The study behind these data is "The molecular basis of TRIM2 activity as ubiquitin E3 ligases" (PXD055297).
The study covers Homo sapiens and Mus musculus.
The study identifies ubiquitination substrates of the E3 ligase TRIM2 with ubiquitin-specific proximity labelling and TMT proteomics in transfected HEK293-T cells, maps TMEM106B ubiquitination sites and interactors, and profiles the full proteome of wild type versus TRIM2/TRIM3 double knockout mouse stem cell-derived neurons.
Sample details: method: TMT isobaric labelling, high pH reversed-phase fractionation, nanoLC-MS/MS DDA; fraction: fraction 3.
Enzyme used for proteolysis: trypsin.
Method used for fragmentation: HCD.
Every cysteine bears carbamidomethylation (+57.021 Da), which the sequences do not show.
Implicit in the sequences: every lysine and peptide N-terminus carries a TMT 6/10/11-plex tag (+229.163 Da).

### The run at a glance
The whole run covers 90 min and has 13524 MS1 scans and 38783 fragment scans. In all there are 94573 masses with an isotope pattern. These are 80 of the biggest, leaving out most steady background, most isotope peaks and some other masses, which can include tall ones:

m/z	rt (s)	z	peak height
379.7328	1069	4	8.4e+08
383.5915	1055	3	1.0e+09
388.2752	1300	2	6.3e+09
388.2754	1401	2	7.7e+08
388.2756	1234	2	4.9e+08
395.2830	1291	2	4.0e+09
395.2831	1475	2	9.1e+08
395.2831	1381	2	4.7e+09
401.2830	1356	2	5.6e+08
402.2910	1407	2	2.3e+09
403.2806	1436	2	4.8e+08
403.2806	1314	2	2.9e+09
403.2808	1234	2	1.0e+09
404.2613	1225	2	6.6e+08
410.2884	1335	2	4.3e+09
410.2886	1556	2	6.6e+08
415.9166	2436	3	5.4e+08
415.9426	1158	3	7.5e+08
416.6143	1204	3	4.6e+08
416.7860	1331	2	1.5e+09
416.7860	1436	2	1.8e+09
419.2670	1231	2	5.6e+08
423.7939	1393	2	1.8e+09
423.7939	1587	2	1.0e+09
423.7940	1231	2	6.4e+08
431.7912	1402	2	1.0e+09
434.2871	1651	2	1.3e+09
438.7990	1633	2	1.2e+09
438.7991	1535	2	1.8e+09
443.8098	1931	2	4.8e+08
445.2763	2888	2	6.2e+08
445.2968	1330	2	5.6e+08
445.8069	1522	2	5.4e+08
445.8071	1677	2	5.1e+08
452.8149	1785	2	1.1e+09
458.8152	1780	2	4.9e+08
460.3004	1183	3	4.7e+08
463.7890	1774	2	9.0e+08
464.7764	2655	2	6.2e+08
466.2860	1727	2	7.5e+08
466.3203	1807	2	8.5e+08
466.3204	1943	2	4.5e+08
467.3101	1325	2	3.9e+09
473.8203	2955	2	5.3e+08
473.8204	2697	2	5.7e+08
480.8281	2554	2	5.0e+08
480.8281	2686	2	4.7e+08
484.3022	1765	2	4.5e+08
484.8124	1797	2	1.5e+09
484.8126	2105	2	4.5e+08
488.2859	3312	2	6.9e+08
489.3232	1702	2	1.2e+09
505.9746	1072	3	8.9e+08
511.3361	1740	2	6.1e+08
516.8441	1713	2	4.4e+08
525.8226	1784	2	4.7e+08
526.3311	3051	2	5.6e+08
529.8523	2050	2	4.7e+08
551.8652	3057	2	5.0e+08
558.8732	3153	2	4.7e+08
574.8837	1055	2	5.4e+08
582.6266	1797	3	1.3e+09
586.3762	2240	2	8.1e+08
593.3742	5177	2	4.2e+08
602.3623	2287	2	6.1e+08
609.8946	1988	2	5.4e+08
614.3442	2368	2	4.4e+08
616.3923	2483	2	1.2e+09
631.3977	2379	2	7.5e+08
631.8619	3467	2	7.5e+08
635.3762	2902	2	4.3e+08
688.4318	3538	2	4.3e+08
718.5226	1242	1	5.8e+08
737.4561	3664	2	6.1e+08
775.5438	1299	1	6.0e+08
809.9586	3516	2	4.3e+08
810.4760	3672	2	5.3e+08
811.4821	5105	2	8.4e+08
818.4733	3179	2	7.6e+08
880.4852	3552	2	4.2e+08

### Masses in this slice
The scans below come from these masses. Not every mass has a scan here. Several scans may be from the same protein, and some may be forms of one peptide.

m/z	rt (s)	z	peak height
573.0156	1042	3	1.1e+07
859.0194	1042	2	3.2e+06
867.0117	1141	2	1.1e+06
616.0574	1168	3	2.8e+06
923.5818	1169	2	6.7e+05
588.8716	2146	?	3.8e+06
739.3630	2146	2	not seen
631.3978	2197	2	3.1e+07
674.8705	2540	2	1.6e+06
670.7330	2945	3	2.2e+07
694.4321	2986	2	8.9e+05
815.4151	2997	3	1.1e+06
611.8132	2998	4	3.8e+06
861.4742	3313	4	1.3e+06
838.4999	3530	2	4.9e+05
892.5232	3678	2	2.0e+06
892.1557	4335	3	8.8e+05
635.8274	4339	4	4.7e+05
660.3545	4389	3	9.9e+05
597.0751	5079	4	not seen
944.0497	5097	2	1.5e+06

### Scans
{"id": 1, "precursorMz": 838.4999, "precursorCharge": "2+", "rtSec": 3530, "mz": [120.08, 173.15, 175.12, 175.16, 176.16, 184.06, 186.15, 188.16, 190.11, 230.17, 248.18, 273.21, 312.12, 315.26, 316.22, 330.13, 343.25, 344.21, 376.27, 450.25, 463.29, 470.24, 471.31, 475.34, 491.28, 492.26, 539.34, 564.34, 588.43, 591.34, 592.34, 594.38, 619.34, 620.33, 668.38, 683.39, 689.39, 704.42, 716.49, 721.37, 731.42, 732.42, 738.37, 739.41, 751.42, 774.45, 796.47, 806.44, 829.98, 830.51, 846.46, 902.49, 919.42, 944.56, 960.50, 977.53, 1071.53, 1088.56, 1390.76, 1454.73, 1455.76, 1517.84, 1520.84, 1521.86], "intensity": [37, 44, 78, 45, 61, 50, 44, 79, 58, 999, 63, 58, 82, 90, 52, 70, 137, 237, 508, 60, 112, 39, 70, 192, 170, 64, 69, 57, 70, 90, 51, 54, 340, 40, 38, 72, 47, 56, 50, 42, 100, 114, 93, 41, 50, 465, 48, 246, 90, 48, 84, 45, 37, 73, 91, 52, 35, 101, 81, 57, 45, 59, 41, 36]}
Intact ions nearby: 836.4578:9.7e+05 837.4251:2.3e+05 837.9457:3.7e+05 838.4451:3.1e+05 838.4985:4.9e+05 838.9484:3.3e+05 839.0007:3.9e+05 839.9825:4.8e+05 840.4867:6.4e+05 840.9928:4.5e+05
Peptide candidates:
  NFQINNQIVK, confident
From: Palmitoyltransferase ZDHHC9 (Zdhhc9, P59268)
Peak assignments: 120.08 -> imm(F), 230.17 -> tag ion, 316.22 -> a_1, 344.21 -> b_1, 376.27 -> y_1, 463.29 -> a_2, 470.24 -> internal-QINN, 475.34 -> y_2, 491.28 -> b_2, 588.43 -> y_3, 591.34 -> a_3, 619.34 -> b_3, 704.42 -> a_4, 716.49 -> y_4, 732.42 -> b_4, 829.98 -> precursor-NH3^2+, 846.46 -> b_5, 944.56 -> y_6, 960.50 -> b_6, 1071.53 -> b_7-NH3, 1088.56 -> b_7

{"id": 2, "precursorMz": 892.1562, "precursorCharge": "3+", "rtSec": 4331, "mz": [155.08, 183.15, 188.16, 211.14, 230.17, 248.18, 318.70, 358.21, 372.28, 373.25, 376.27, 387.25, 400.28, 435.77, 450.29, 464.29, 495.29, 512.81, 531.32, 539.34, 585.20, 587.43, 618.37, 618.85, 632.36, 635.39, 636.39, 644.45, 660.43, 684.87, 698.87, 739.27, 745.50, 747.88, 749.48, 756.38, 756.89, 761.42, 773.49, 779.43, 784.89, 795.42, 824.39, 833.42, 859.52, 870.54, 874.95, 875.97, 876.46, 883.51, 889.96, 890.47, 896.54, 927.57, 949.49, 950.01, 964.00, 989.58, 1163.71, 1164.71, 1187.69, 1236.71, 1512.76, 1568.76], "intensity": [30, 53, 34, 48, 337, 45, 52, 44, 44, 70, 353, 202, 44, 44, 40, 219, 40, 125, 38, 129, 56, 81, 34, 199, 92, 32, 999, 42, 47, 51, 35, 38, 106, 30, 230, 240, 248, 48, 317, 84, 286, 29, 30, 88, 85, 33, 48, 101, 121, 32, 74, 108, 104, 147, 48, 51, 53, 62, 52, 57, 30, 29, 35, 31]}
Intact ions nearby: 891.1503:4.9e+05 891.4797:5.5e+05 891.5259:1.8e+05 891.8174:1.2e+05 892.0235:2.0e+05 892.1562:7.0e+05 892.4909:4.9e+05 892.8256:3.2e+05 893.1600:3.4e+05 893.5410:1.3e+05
Peptide candidates:
  KGEPGPPDCDGPLFLPYK, confident
From: Ribosome-binding protein 1 (Rrbp1, Q99PL5)
Peak assignments: 155.08 -> internal-PG, 183.15 -> internal-PL-CO, 211.14 -> internal-PL, 230.17 -> tag ion, 318.70 -> y_3^2+, 358.21 -> internal-PLF, 376.27 -> y_1, 387.25 -> b_3^2+, 435.77 -> b_4^2+, 464.29 -> b_5^2+, 512.81 -> b_6^2+, 539.34 -> y_2, 585.20 -> internal-PPDCD, 587.43 -> b_1, 618.85 -> b_8^2+, 636.39 -> y_3, 644.45 -> b_2, 698.87 -> b_9^2+, 745.50 -> a_3, 747.88 -> b_10-NH3^2+, 749.48 -> y_4, 756.38 -> b_10^2+, 756.89 -> b_10^2+ isotope, 773.49 -> b_3, 784.89 -> b_11^2+, 833.42 -> b_12^2+, 870.54 -> b_4, 889.96 -> b_13^2+, 890.47 -> b_13^2+ isotope, 896.54 -> y_5, 927.57 -> b_5, 1163.71 -> y_8, 1164.71 -> y_8 isotope, 1236.71 -> b_8, 1568.76 -> b_11

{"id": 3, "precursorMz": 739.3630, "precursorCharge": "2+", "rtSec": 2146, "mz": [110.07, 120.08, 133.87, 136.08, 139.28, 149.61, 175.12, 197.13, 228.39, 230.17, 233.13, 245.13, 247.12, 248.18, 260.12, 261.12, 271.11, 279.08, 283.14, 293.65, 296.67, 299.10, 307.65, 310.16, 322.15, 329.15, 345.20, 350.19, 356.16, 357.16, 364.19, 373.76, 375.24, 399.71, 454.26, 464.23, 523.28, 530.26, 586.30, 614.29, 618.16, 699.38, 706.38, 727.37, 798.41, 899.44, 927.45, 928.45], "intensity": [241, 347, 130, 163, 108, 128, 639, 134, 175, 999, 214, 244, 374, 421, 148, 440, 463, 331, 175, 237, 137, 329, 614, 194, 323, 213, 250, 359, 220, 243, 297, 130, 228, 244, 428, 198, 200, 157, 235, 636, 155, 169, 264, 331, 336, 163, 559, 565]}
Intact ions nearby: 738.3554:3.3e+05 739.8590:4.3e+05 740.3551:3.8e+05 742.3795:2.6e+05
Peptide candidates: unassigned

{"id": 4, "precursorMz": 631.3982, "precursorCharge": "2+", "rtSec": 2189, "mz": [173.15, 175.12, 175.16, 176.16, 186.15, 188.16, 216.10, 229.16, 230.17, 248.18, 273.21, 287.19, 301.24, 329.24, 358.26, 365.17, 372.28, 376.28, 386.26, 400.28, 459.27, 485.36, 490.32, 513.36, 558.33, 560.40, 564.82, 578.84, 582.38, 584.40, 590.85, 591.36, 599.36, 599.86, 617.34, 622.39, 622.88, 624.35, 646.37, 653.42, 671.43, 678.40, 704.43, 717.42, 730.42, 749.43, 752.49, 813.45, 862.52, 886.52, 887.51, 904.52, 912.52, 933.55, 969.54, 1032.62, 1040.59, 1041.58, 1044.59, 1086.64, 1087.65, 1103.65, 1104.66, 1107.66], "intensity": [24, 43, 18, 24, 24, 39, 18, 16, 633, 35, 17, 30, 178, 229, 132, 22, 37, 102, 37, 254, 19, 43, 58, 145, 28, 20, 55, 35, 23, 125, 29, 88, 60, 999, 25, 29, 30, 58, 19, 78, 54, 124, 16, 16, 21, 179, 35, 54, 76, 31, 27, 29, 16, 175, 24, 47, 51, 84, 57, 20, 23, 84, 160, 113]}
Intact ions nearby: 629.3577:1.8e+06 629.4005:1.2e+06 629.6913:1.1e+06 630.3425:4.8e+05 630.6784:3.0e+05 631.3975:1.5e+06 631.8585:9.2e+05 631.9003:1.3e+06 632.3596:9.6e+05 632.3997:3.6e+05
Peptide candidates:
  VAIASTNK, confident
From: Mannosidase, beta A, lysosomal-like (Manbal, A2BGN7)
Peak assignments: 230.17 -> tag ion, 301.24 -> a_1, 329.24 -> b_1, 358.26 -> y_1-H2O, 372.28 -> a_2, 376.28 -> y_1, 400.28 -> b_2, 485.36 -> a_3, 490.32 -> y_2, 513.36 -> b_3, 584.40 -> b_4, 591.36 -> y_3, 622.39 -> precursor-H2O^2+, 622.88 -> precursor-NH3^2+, 653.42 -> b_5-H2O, 671.43 -> b_5, 678.40 -> y_4, 749.43 -> y_5, 862.52 -> y_6, 886.52 -> b_7, 933.55 -> y_7
Apparently also in the isolation window: GVM(+15.99)LAVSQGR (2+), giving 175.12 -> y_1, 386.26 -> b_2, 617.34 -> y_6, 646.37 -> b_4, 717.42 -> b_5, 730.42 -> y_7

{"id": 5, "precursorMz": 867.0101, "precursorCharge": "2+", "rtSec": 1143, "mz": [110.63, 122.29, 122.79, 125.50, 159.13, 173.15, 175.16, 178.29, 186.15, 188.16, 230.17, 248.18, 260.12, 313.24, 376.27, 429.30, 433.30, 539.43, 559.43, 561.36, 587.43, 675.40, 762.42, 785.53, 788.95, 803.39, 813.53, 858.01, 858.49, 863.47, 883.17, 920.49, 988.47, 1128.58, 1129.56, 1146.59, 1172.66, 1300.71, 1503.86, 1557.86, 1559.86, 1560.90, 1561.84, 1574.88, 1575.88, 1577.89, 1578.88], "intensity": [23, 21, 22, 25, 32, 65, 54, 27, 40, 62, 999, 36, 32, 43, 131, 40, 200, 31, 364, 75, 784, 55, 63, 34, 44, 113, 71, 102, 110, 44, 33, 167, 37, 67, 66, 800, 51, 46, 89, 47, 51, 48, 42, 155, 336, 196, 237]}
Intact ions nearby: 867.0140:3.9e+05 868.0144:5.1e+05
Peptide candidates:
  KPEGTSNQGK, confident
From: Ribosome-binding protein 1 (Rrbp1, Q99PL5)
Peak assignments: 230.17 -> tag ion, 376.27 -> y_1, 433.30 -> y_2, 559.43 -> a_1, 561.36 -> y_3, 587.43 -> b_1, 675.40 -> y_4, 762.42 -> y_5, 785.53 -> a_3, 813.53 -> b_3, 858.01 -> precursor-H2O^2+, 858.49 -> precursor-NH3^2+, 863.47 -> y_6, 920.49 -> y_7, 1128.58 -> y_9-H2O, 1129.56 -> y_9-NH3, 1146.59 -> y_9, 1172.66 -> b_7, 1300.71 -> b_8

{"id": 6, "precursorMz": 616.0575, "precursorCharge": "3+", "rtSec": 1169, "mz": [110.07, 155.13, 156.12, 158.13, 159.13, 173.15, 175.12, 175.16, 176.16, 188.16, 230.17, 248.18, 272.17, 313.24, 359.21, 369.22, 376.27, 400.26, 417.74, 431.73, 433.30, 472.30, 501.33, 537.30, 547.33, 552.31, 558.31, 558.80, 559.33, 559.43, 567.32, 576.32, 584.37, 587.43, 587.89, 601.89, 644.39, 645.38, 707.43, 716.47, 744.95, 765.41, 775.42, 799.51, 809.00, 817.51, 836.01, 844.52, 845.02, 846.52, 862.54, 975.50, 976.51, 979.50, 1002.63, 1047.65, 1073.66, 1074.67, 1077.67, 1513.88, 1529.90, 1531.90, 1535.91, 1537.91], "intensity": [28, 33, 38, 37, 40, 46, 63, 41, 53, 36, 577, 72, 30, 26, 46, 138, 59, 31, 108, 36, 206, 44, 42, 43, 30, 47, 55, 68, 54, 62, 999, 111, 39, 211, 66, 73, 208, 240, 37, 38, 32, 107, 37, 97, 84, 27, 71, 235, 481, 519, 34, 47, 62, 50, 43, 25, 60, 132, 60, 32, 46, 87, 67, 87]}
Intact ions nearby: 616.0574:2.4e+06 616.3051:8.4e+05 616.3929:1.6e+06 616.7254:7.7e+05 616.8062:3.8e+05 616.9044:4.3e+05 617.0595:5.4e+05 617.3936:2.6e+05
Peptide candidates:
  KEEKPNGK, probable
From: Ribosome-binding protein 1 (Rrbp1, Q99PL5)
Peak assignments: 230.17 -> tag ion, 376.27 -> y_1, 433.30 -> y_2, 501.33 -> y_5^2+, 547.33 -> y_3, 559.43 -> a_1, 587.43 -> b_1, 601.89 -> b_4^2+, 644.39 -> y_4, 707.43 -> b_6^2+, 716.47 -> b_2, 817.51 -> a_3

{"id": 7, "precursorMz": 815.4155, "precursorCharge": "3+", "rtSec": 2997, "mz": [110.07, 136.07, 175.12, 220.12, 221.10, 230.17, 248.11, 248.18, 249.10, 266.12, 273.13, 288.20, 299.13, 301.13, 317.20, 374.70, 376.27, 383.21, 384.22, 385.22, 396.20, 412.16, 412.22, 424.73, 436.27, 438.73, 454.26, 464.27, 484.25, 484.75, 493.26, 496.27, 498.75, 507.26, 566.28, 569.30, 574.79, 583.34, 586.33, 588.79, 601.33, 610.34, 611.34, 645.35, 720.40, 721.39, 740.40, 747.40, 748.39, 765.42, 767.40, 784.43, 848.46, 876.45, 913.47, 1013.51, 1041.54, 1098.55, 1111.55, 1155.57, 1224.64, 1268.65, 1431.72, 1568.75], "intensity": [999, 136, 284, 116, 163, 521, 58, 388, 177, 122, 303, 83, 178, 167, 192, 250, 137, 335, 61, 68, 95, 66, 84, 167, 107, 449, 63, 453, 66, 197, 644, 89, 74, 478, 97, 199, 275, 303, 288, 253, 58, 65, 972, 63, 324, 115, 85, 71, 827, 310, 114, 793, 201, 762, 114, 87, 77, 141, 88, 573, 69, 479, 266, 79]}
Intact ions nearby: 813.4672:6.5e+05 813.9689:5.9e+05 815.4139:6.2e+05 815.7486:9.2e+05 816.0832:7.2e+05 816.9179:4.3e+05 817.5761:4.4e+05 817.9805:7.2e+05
Peptide candidates:
  SFFHQHYLGGQEPTPSNIR, confident
From: Large proline-rich protein BAG6 (Bag6, Q9Z1R2)
Peak assignments: 110.07 -> imm(H), 136.07 -> imm(Y), 175.12 -> y_1, 230.17 -> tag ion, 266.12 -> internal-HQ, 273.13 -> internal-HY-CO, 288.20 -> y_2, 299.13 -> internal-PSN, 301.13 -> internal-HY, 317.20 -> b_1, 374.70 -> b_4^2+, 385.22 -> y_3-NH3, 412.22 -> internal-PSNI, 436.27 -> a_2, 438.73 -> b_5^2+, 464.27 -> b_2, 498.75 -> b_6-NH3^2+, 507.26 -> b_6^2+, 569.30 -> y_5-NH3, 583.34 -> a_3, 586.33 -> y_5, 588.79 -> b_7^2+, 611.34 -> b_3, 720.40 -> a_4, 748.39 -> b_4, 767.40 -> y_7-NH3, 784.43 -> y_7, 848.46 -> a_5, 876.45 -> b_5, 913.47 -> y_8, 1013.51 -> b_6, 1098.55 -> y_10, 1155.57 -> y_11, 1268.65 -> y_12, 1431.72 -> y_13

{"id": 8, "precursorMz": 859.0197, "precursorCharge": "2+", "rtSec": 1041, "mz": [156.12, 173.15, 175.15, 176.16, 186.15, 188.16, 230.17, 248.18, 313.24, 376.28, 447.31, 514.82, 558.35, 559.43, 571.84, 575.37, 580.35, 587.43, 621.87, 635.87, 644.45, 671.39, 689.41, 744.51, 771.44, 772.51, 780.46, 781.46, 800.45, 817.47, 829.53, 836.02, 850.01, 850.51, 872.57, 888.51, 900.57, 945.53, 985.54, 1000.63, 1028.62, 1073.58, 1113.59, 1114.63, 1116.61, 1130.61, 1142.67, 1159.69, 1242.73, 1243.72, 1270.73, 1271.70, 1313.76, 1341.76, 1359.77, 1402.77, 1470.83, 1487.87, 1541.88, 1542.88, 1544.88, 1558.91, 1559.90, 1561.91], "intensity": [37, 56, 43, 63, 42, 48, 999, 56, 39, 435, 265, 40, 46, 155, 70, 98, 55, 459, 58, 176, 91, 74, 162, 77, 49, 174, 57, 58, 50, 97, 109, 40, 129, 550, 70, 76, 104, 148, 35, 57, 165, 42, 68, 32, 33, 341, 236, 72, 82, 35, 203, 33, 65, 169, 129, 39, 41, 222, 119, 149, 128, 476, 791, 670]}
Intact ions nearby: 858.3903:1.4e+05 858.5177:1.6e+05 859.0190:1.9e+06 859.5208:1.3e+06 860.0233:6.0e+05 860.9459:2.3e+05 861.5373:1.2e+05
Peptide candidates:
  KGQGAQNQAK, confident
From: Ribosome-binding protein 1 (Rrbp1, Q99PL5)
Peak assignments: 230.17 -> tag ion, 376.28 -> y_1, 447.31 -> y_2, 514.82 -> b_6^2+, 558.35 -> y_3-NH3, 559.43 -> a_1, 571.84 -> b_7^2+, 575.37 -> y_3, 587.43 -> b_1, 635.87 -> b_8^2+, 644.45 -> b_2, 671.39 -> b_9^2+, 689.41 -> y_4, 744.51 -> a_3, 772.51 -> b_3, 800.45 -> y_5-NH3, 817.47 -> y_5, 829.53 -> b_4, 850.01 -> precursor-H2O^2+, 850.51 -> precursor-NH3^2+, 872.57 -> a_5, 888.51 -> y_6, 900.57 -> b_5, 945.53 -> y_7, 1000.63 -> a_6, 1028.62 -> b_6, 1073.58 -> y_8, 1113.59 -> y_9-NH3, 1130.61 -> y_9, 1142.67 -> b_7, 1242.73 -> a_8, 1270.73 -> b_8, 1341.76 -> b_9

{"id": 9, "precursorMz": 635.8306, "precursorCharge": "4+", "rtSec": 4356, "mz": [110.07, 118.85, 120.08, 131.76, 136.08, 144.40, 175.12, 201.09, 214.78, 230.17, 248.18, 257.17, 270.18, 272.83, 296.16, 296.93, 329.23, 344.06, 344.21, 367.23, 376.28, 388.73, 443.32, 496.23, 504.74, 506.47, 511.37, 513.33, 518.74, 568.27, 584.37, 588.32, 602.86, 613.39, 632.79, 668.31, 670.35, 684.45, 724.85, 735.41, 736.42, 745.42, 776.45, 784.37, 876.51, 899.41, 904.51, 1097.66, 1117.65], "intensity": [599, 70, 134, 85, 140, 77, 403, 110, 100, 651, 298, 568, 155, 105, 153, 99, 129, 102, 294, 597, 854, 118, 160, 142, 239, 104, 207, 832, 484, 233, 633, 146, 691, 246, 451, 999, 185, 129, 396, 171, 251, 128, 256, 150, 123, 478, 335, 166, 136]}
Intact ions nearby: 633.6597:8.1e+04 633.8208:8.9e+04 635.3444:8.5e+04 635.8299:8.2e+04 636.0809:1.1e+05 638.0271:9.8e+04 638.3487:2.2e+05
Peptide candidates:
  NPNDNDHVEAIFM(+15.99)TLAHK, confident
From: Ras-related protein Rab-33B (Rab33b, O35963)
Peak assignments: 110.07 -> imm(H), 120.08 -> imm(F), 201.09 -> internal-EA, 230.17 -> tag ion, 257.17 -> y_2^2+, 344.21 -> b_1, 376.28 -> y_1, 513.33 -> y_2, 518.74 -> b_7^2+, 568.27 -> b_8^2+, 584.37 -> y_3, 632.79 -> b_9^2+, 668.31 -> b_10^2+, 670.35 -> b_4, 724.85 -> b_11^2+, 784.37 -> b_5, 899.41 -> b_6

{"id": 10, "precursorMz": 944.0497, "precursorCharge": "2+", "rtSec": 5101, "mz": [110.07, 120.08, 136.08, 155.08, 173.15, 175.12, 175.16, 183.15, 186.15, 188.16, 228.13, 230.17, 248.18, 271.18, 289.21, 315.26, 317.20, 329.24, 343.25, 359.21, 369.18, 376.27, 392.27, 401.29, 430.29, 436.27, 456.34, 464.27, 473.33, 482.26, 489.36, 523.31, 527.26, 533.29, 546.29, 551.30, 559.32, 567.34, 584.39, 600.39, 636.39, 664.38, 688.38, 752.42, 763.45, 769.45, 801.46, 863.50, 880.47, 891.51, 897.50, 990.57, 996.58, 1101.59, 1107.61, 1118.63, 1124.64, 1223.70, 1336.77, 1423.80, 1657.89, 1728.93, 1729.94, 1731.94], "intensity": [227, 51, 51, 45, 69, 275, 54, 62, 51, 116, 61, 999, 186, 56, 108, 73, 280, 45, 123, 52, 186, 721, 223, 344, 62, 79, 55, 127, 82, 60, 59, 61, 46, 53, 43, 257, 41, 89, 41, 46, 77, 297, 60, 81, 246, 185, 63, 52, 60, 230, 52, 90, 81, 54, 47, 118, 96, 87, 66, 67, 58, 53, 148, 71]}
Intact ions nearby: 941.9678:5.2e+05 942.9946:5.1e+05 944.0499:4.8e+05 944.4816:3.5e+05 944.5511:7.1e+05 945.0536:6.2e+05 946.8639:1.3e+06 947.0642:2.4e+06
Peptide candidates:
  SFSLVQVQPGVDIIR, confident
From: Large proline-rich protein BAG6 (Bag6, Q9Z1R2)
Peak assignments: 120.08 -> imm(F), 155.08 -> internal-PG, 175.12 -> y_1, 228.13 -> internal-VQ, 230.17 -> tag ion, 271.18 -> y_2-NH3, 289.21 -> a_1, 317.20 -> b_1, 369.18 -> internal-PGVD, 401.29 -> y_3, 436.27 -> a_2, 464.27 -> b_2, 482.26 -> internal-PGVDI, 523.31 -> a_3, 533.29 -> b_3-H2O, 551.30 -> b_3, 636.39 -> a_4, 664.38 -> b_4, 752.42 -> y_7-NH3, 763.45 -> b_5, 769.45 -> y_7, 880.47 -> y_8-NH3, 891.51 -> b_6, 897.50 -> y_8, 990.57 -> b_7, 996.58 -> y_9, 1101.59 -> b_8-NH3, 1107.61 -> y_10-NH3, 1118.63 -> b_8, 1124.64 -> y_10, 1223.70 -> y_11, 1336.77 -> y_12, 1423.80 -> y_13

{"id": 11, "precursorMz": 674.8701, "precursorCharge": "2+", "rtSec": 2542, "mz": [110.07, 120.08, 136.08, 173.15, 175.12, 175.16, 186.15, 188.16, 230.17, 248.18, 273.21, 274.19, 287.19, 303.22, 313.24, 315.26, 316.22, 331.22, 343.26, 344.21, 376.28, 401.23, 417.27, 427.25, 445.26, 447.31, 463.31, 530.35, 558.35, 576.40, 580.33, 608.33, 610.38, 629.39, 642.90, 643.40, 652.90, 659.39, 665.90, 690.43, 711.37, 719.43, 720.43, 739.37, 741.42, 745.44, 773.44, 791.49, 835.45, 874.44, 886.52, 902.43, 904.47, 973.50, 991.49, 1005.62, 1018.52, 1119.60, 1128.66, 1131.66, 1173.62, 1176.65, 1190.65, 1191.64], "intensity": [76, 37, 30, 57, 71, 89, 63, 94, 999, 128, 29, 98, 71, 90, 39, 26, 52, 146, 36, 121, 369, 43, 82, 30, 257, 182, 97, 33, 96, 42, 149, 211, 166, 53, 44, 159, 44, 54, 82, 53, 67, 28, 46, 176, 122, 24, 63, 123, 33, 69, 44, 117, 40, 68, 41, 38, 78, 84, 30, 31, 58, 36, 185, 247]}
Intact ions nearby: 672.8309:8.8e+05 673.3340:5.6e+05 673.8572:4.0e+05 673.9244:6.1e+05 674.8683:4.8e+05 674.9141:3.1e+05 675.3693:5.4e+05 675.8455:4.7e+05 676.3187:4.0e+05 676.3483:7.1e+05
Peptide candidates:
  TNYMYAK, confident
From: Neuronal pentraxin-1 (Nptx1, Q62443)
Peak assignments: 136.08 -> imm(Y), 230.17 -> tag ion, 303.22 -> a_1, 331.22 -> b_1, 376.28 -> y_1, 417.27 -> a_2, 427.25 -> b_2-H2O, 445.26 -> b_2, 447.31 -> y_2, 580.33 -> a_3, 608.33 -> b_3, 610.38 -> y_3, 711.37 -> a_4, 739.37 -> b_4, 741.42 -> y_4, 874.44 -> a_5, 902.43 -> b_5, 1018.52 -> y_6

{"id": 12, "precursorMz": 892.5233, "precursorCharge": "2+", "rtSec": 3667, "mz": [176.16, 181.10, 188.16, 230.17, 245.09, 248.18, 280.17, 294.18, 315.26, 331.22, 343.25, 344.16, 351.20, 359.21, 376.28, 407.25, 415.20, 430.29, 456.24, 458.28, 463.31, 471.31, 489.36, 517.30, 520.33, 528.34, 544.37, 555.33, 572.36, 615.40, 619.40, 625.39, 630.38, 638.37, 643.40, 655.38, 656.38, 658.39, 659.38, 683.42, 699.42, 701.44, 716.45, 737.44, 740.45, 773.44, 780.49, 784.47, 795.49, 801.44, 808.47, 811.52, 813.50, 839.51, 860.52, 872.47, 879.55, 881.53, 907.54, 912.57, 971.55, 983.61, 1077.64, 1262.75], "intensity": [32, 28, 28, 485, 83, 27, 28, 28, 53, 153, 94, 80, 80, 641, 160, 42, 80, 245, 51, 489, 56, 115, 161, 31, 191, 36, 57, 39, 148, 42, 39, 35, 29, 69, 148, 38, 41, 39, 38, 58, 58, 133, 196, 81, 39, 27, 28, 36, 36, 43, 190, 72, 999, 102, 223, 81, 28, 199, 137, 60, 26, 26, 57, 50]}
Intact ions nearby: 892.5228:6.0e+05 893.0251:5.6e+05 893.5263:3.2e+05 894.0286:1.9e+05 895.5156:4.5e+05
Peptide candidates:
  EVPM(+15.99)VAVPPVGSK, confident
From: Ribosome-binding protein 1 (Rrbp1, Q99PL5)
Peak assignments: 230.17 -> tag ion, 245.09 -> internal-PM(+15.99), 294.18 -> internal-VPP, 331.22 -> a_1, 344.16 -> internal-VPM(+15.99), 351.20 -> internal-PPVG, 359.21 -> b_1, 376.28 -> y_1, 407.25 -> y_6^2+, 415.20 -> internal-PM(+15.99)VA, 430.29 -> a_2, 458.28 -> b_2, 463.31 -> y_2, 520.33 -> y_3, 555.33 -> b_3, 619.40 -> y_4, 638.37 -> b_4-CH4SO, 699.42 -> y_5-NH3, 716.45 -> y_5, 737.44 -> b_5-CH4SO, 773.44 -> a_5, 795.49 -> y_6-H2O, 801.44 -> b_5, 808.47 -> b_6-CH4SO, 813.50 -> y_6, 860.52 -> precursor-CH4SO^2+, 872.47 -> b_6, 907.54 -> b_7-CH4SO, 912.57 -> y_7, 971.55 -> b_7, 983.61 -> y_8

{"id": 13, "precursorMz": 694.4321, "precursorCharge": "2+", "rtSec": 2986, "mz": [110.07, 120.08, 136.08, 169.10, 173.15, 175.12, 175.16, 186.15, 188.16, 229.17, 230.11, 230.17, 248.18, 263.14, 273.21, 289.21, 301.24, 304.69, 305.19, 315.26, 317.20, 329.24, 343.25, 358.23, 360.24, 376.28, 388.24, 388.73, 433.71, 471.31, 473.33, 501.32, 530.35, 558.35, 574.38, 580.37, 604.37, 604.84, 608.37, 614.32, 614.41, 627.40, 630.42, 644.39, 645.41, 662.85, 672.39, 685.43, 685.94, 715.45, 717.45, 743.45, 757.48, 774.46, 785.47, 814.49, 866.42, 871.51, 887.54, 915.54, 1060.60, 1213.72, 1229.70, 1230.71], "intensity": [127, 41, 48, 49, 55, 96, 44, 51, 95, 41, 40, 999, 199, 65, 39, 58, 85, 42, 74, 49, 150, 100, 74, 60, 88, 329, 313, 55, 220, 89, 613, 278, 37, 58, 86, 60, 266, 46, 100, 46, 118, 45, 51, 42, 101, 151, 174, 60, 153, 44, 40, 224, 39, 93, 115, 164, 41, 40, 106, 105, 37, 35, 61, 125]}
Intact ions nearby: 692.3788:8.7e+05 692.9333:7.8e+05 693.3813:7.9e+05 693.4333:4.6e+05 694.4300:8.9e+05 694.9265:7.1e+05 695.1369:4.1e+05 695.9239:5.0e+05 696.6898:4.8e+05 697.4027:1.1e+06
Peptide candidates:
  SAILEATPK, confident
From: Ribosome-binding protein 1 (Rrbp1, Q99PL5)
Peak assignments: 230.17 -> tag ion, 289.21 -> a_1, 317.20 -> b_1, 360.24 -> a_2, 376.28 -> y_1, 388.24 -> b_2, 473.33 -> y_2, 501.32 -> b_3, 574.38 -> y_3, 614.41 -> b_4, 627.40 -> y_4-H2O, 645.41 -> y_4, 685.43 -> precursor-H2O^2+, 715.45 -> a_5, 743.45 -> b_5, 774.46 -> y_5, 814.49 -> b_6, 887.54 -> y_6, 915.54 -> b_7
Apparently also in the isolation window: VTQNLPMK (2+), giving 558.35 -> b_3, 604.37 -> y_3, 672.39 -> b_4, 717.45 -> y_4, 785.47 -> b_5, 1060.60 -> y_7

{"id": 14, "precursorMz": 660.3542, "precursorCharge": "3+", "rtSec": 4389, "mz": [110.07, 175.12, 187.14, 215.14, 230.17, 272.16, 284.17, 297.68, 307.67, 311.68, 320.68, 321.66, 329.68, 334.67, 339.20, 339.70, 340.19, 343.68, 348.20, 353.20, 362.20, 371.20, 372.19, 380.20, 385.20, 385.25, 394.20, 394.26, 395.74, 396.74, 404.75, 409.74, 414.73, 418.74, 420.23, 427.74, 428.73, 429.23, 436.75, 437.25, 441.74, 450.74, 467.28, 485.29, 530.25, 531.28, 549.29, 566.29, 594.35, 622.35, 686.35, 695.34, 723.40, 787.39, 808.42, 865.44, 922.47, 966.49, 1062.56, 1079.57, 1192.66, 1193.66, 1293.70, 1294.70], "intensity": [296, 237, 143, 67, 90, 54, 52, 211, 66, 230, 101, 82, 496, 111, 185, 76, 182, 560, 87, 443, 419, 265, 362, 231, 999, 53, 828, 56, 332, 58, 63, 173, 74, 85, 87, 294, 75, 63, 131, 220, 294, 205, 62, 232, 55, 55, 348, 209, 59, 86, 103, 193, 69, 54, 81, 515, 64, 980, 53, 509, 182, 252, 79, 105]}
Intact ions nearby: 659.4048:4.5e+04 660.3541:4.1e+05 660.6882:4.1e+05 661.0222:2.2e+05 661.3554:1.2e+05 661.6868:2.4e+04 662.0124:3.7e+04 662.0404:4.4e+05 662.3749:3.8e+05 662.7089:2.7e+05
Peptide candidates:
  M(+15.99)ATHTLITGLEEYVR, confident
From: Large proline-rich protein BAG6 (Bag6, Q9Z1R2)
Peak assignments: 110.07 -> imm(H), 175.12 -> y_1, 187.14 -> internal-TL-CO, 215.14 -> internal-TL, 230.17 -> tag ion, 272.16 -> internal-ITG, 334.67 -> b_4-H2O^2+, 343.68 -> b_4^2+, 385.20 -> b_5-H2O^2+, 394.20 -> b_5^2+, 420.23 -> y_3-NH3, 437.25 -> y_3, 441.74 -> b_6-H2O^2+, 450.74 -> b_6^2+, 485.29 -> b_3-CH4SO, 531.28 -> b_3-H2O, 549.29 -> b_3, 566.29 -> y_4, 622.35 -> b_4-CH4SO, 686.35 -> b_4, 695.34 -> y_5, 723.40 -> b_5-CH4SO, 787.39 -> b_5, 808.42 -> y_6, 865.44 -> y_7, 966.49 -> y_8, 1079.57 -> y_9, 1192.66 -> y_10, 1193.66 -> y_10 isotope, 1293.70 -> y_11, 1294.70 -> y_11 isotope

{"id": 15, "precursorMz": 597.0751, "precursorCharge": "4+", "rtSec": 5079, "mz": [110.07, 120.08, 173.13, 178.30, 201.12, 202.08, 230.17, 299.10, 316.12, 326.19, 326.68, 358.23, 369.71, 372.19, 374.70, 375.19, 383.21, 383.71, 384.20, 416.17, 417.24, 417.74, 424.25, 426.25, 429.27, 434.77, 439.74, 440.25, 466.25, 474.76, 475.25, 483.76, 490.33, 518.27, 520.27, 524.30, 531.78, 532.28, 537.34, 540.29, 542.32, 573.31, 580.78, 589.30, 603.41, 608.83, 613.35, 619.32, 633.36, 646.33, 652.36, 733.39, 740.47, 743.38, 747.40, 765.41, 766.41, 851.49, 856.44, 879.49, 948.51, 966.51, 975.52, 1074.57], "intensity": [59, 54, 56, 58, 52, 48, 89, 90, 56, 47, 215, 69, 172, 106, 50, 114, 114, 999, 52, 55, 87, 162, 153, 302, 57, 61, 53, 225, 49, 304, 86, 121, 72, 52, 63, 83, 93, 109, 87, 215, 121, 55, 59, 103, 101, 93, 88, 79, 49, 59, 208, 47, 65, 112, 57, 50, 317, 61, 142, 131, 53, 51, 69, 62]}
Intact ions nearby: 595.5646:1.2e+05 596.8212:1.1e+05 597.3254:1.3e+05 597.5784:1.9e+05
Peptide candidates:
  AGPSAQDLTVAAVDLLNHHAR, probable
From: Transforming growth factor-beta receptor-associated protein 1 (Tgfbrap1, Q3UR70)
Peak assignments: 110.07 -> imm(H), 230.17 -> tag ion, 358.23 -> b_2, 520.27 -> y_4, 524.30 -> b_4-H2O, 542.32 -> b_4, 573.31 -> y_10^2+, 608.83 -> y_11^2+, 613.35 -> b_5, 747.40 -> y_6, 856.44 -> b_7, 975.52 -> y_8, 1074.57 -> y_9

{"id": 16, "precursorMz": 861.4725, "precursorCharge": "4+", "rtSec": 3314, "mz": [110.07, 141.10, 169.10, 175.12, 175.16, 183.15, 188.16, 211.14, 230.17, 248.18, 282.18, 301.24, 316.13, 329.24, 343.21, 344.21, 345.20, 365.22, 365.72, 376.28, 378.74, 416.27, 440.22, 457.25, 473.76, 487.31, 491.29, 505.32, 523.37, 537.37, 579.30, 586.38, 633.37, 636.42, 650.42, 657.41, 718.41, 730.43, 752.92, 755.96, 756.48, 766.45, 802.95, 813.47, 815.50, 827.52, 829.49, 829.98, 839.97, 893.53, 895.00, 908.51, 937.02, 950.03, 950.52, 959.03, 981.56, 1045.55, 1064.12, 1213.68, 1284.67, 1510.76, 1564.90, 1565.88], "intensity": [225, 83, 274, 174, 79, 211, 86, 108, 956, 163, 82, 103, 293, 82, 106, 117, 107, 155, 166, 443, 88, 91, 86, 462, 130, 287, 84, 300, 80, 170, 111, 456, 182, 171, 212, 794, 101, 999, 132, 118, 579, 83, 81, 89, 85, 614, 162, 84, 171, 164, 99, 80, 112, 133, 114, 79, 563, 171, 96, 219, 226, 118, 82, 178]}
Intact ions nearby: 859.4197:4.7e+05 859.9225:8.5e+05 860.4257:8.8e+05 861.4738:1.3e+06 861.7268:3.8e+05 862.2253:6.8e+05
Peptide candidates:
  VSAVAVAPTSVHSSVGHTPIATVPAM(+15.99)PQEK, confident
From: Ribosome-binding protein 1 (Rrbp1, Q99PL5)
Peak assignments: 110.07 -> imm(H), 141.10 -> internal-AP-CO, 169.10 -> internal-AP, 183.15 -> internal-PI-CO, 211.14 -> internal-PI, 230.17 -> tag ion, 282.18 -> internal-PIA, 301.24 -> a_1, 316.13 -> internal-PAM(+15.99), 329.24 -> b_1, 365.72 -> y_4^2+, 376.28 -> y_1, 416.27 -> b_2, 487.31 -> b_3, 505.32 -> y_2, 586.38 -> b_4, 633.37 -> y_3, 657.41 -> b_5, 718.41 -> b_13^2+, 730.43 -> y_4, 752.92 -> b_14-H2O^2+, 756.48 -> b_6, 813.47 -> y_5-CH4SO, 827.52 -> b_7, 839.97 -> b_16^2+, 908.51 -> b_17^2+, 959.03 -> b_18^2+, 981.56 -> y_7-CH4SO, 1045.55 -> y_7

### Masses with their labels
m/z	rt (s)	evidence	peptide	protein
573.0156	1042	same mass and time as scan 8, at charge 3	KGQGAQNQAK	Rrbp1
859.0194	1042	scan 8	KGQGAQNQAK	Rrbp1
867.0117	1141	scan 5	KPEGTSNQGK	Rrbp1
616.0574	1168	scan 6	KEEKPNGK	Rrbp1
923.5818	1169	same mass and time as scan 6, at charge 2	KEEKPNGK	Rrbp1
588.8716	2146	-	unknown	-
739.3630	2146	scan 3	unknown	-
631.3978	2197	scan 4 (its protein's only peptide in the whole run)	VAIASTNK	Manbal (rests on one peptide)
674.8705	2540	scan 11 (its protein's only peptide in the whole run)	TNYMYAK	Nptx1 (rests on one peptide)
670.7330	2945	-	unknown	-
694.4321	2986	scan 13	SAILEATPK	Rrbp1
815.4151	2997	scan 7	SFFHQHYLGGQEPTPSNIR	Bag6
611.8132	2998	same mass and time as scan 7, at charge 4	SFFHQHYLGGQEPTPSNIR	Bag6
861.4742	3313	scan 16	VSAVAVAPTSVHSSVGHTPIATVPAM(+15.99)PQEK	Rrbp1
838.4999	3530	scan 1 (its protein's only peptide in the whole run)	NFQINNQIVK	Zdhhc9 (rests on one peptide)
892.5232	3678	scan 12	EVPM(+15.99)VAVPPVGSK	Rrbp1
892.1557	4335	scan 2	KGEPGPPDCDGPLFLPYK	Rrbp1
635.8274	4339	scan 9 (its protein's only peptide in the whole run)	NPNDNDHVEAIFM(+15.99)TLAHK	Rab33b (rests on one peptide)
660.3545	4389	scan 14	M(+15.99)ATHTLITGLEEYVR	Bag6
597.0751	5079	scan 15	AGPSAQDLTVAAVDLLNHHAR	Tgfbrap1
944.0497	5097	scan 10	SFSLVQVQPGVDIIR	Bag6

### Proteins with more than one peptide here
- Scans 2, 5, 6, 8, 12, 13 and 16: 7 peptides of Ribosome-binding protein 1 (Rrbp1, Q99PL5). These scans cover residues 75-82, 102-131, 167-188, 200-209, 441-450 and 837-854 of its 1605 residues.
- Scans 7, 10 and 14: 3 peptides of Large proline-rich protein BAG6 (Bag6, Q9Z1R2). These scans cover residues 809-842 and 844-858 of its 1154 residues.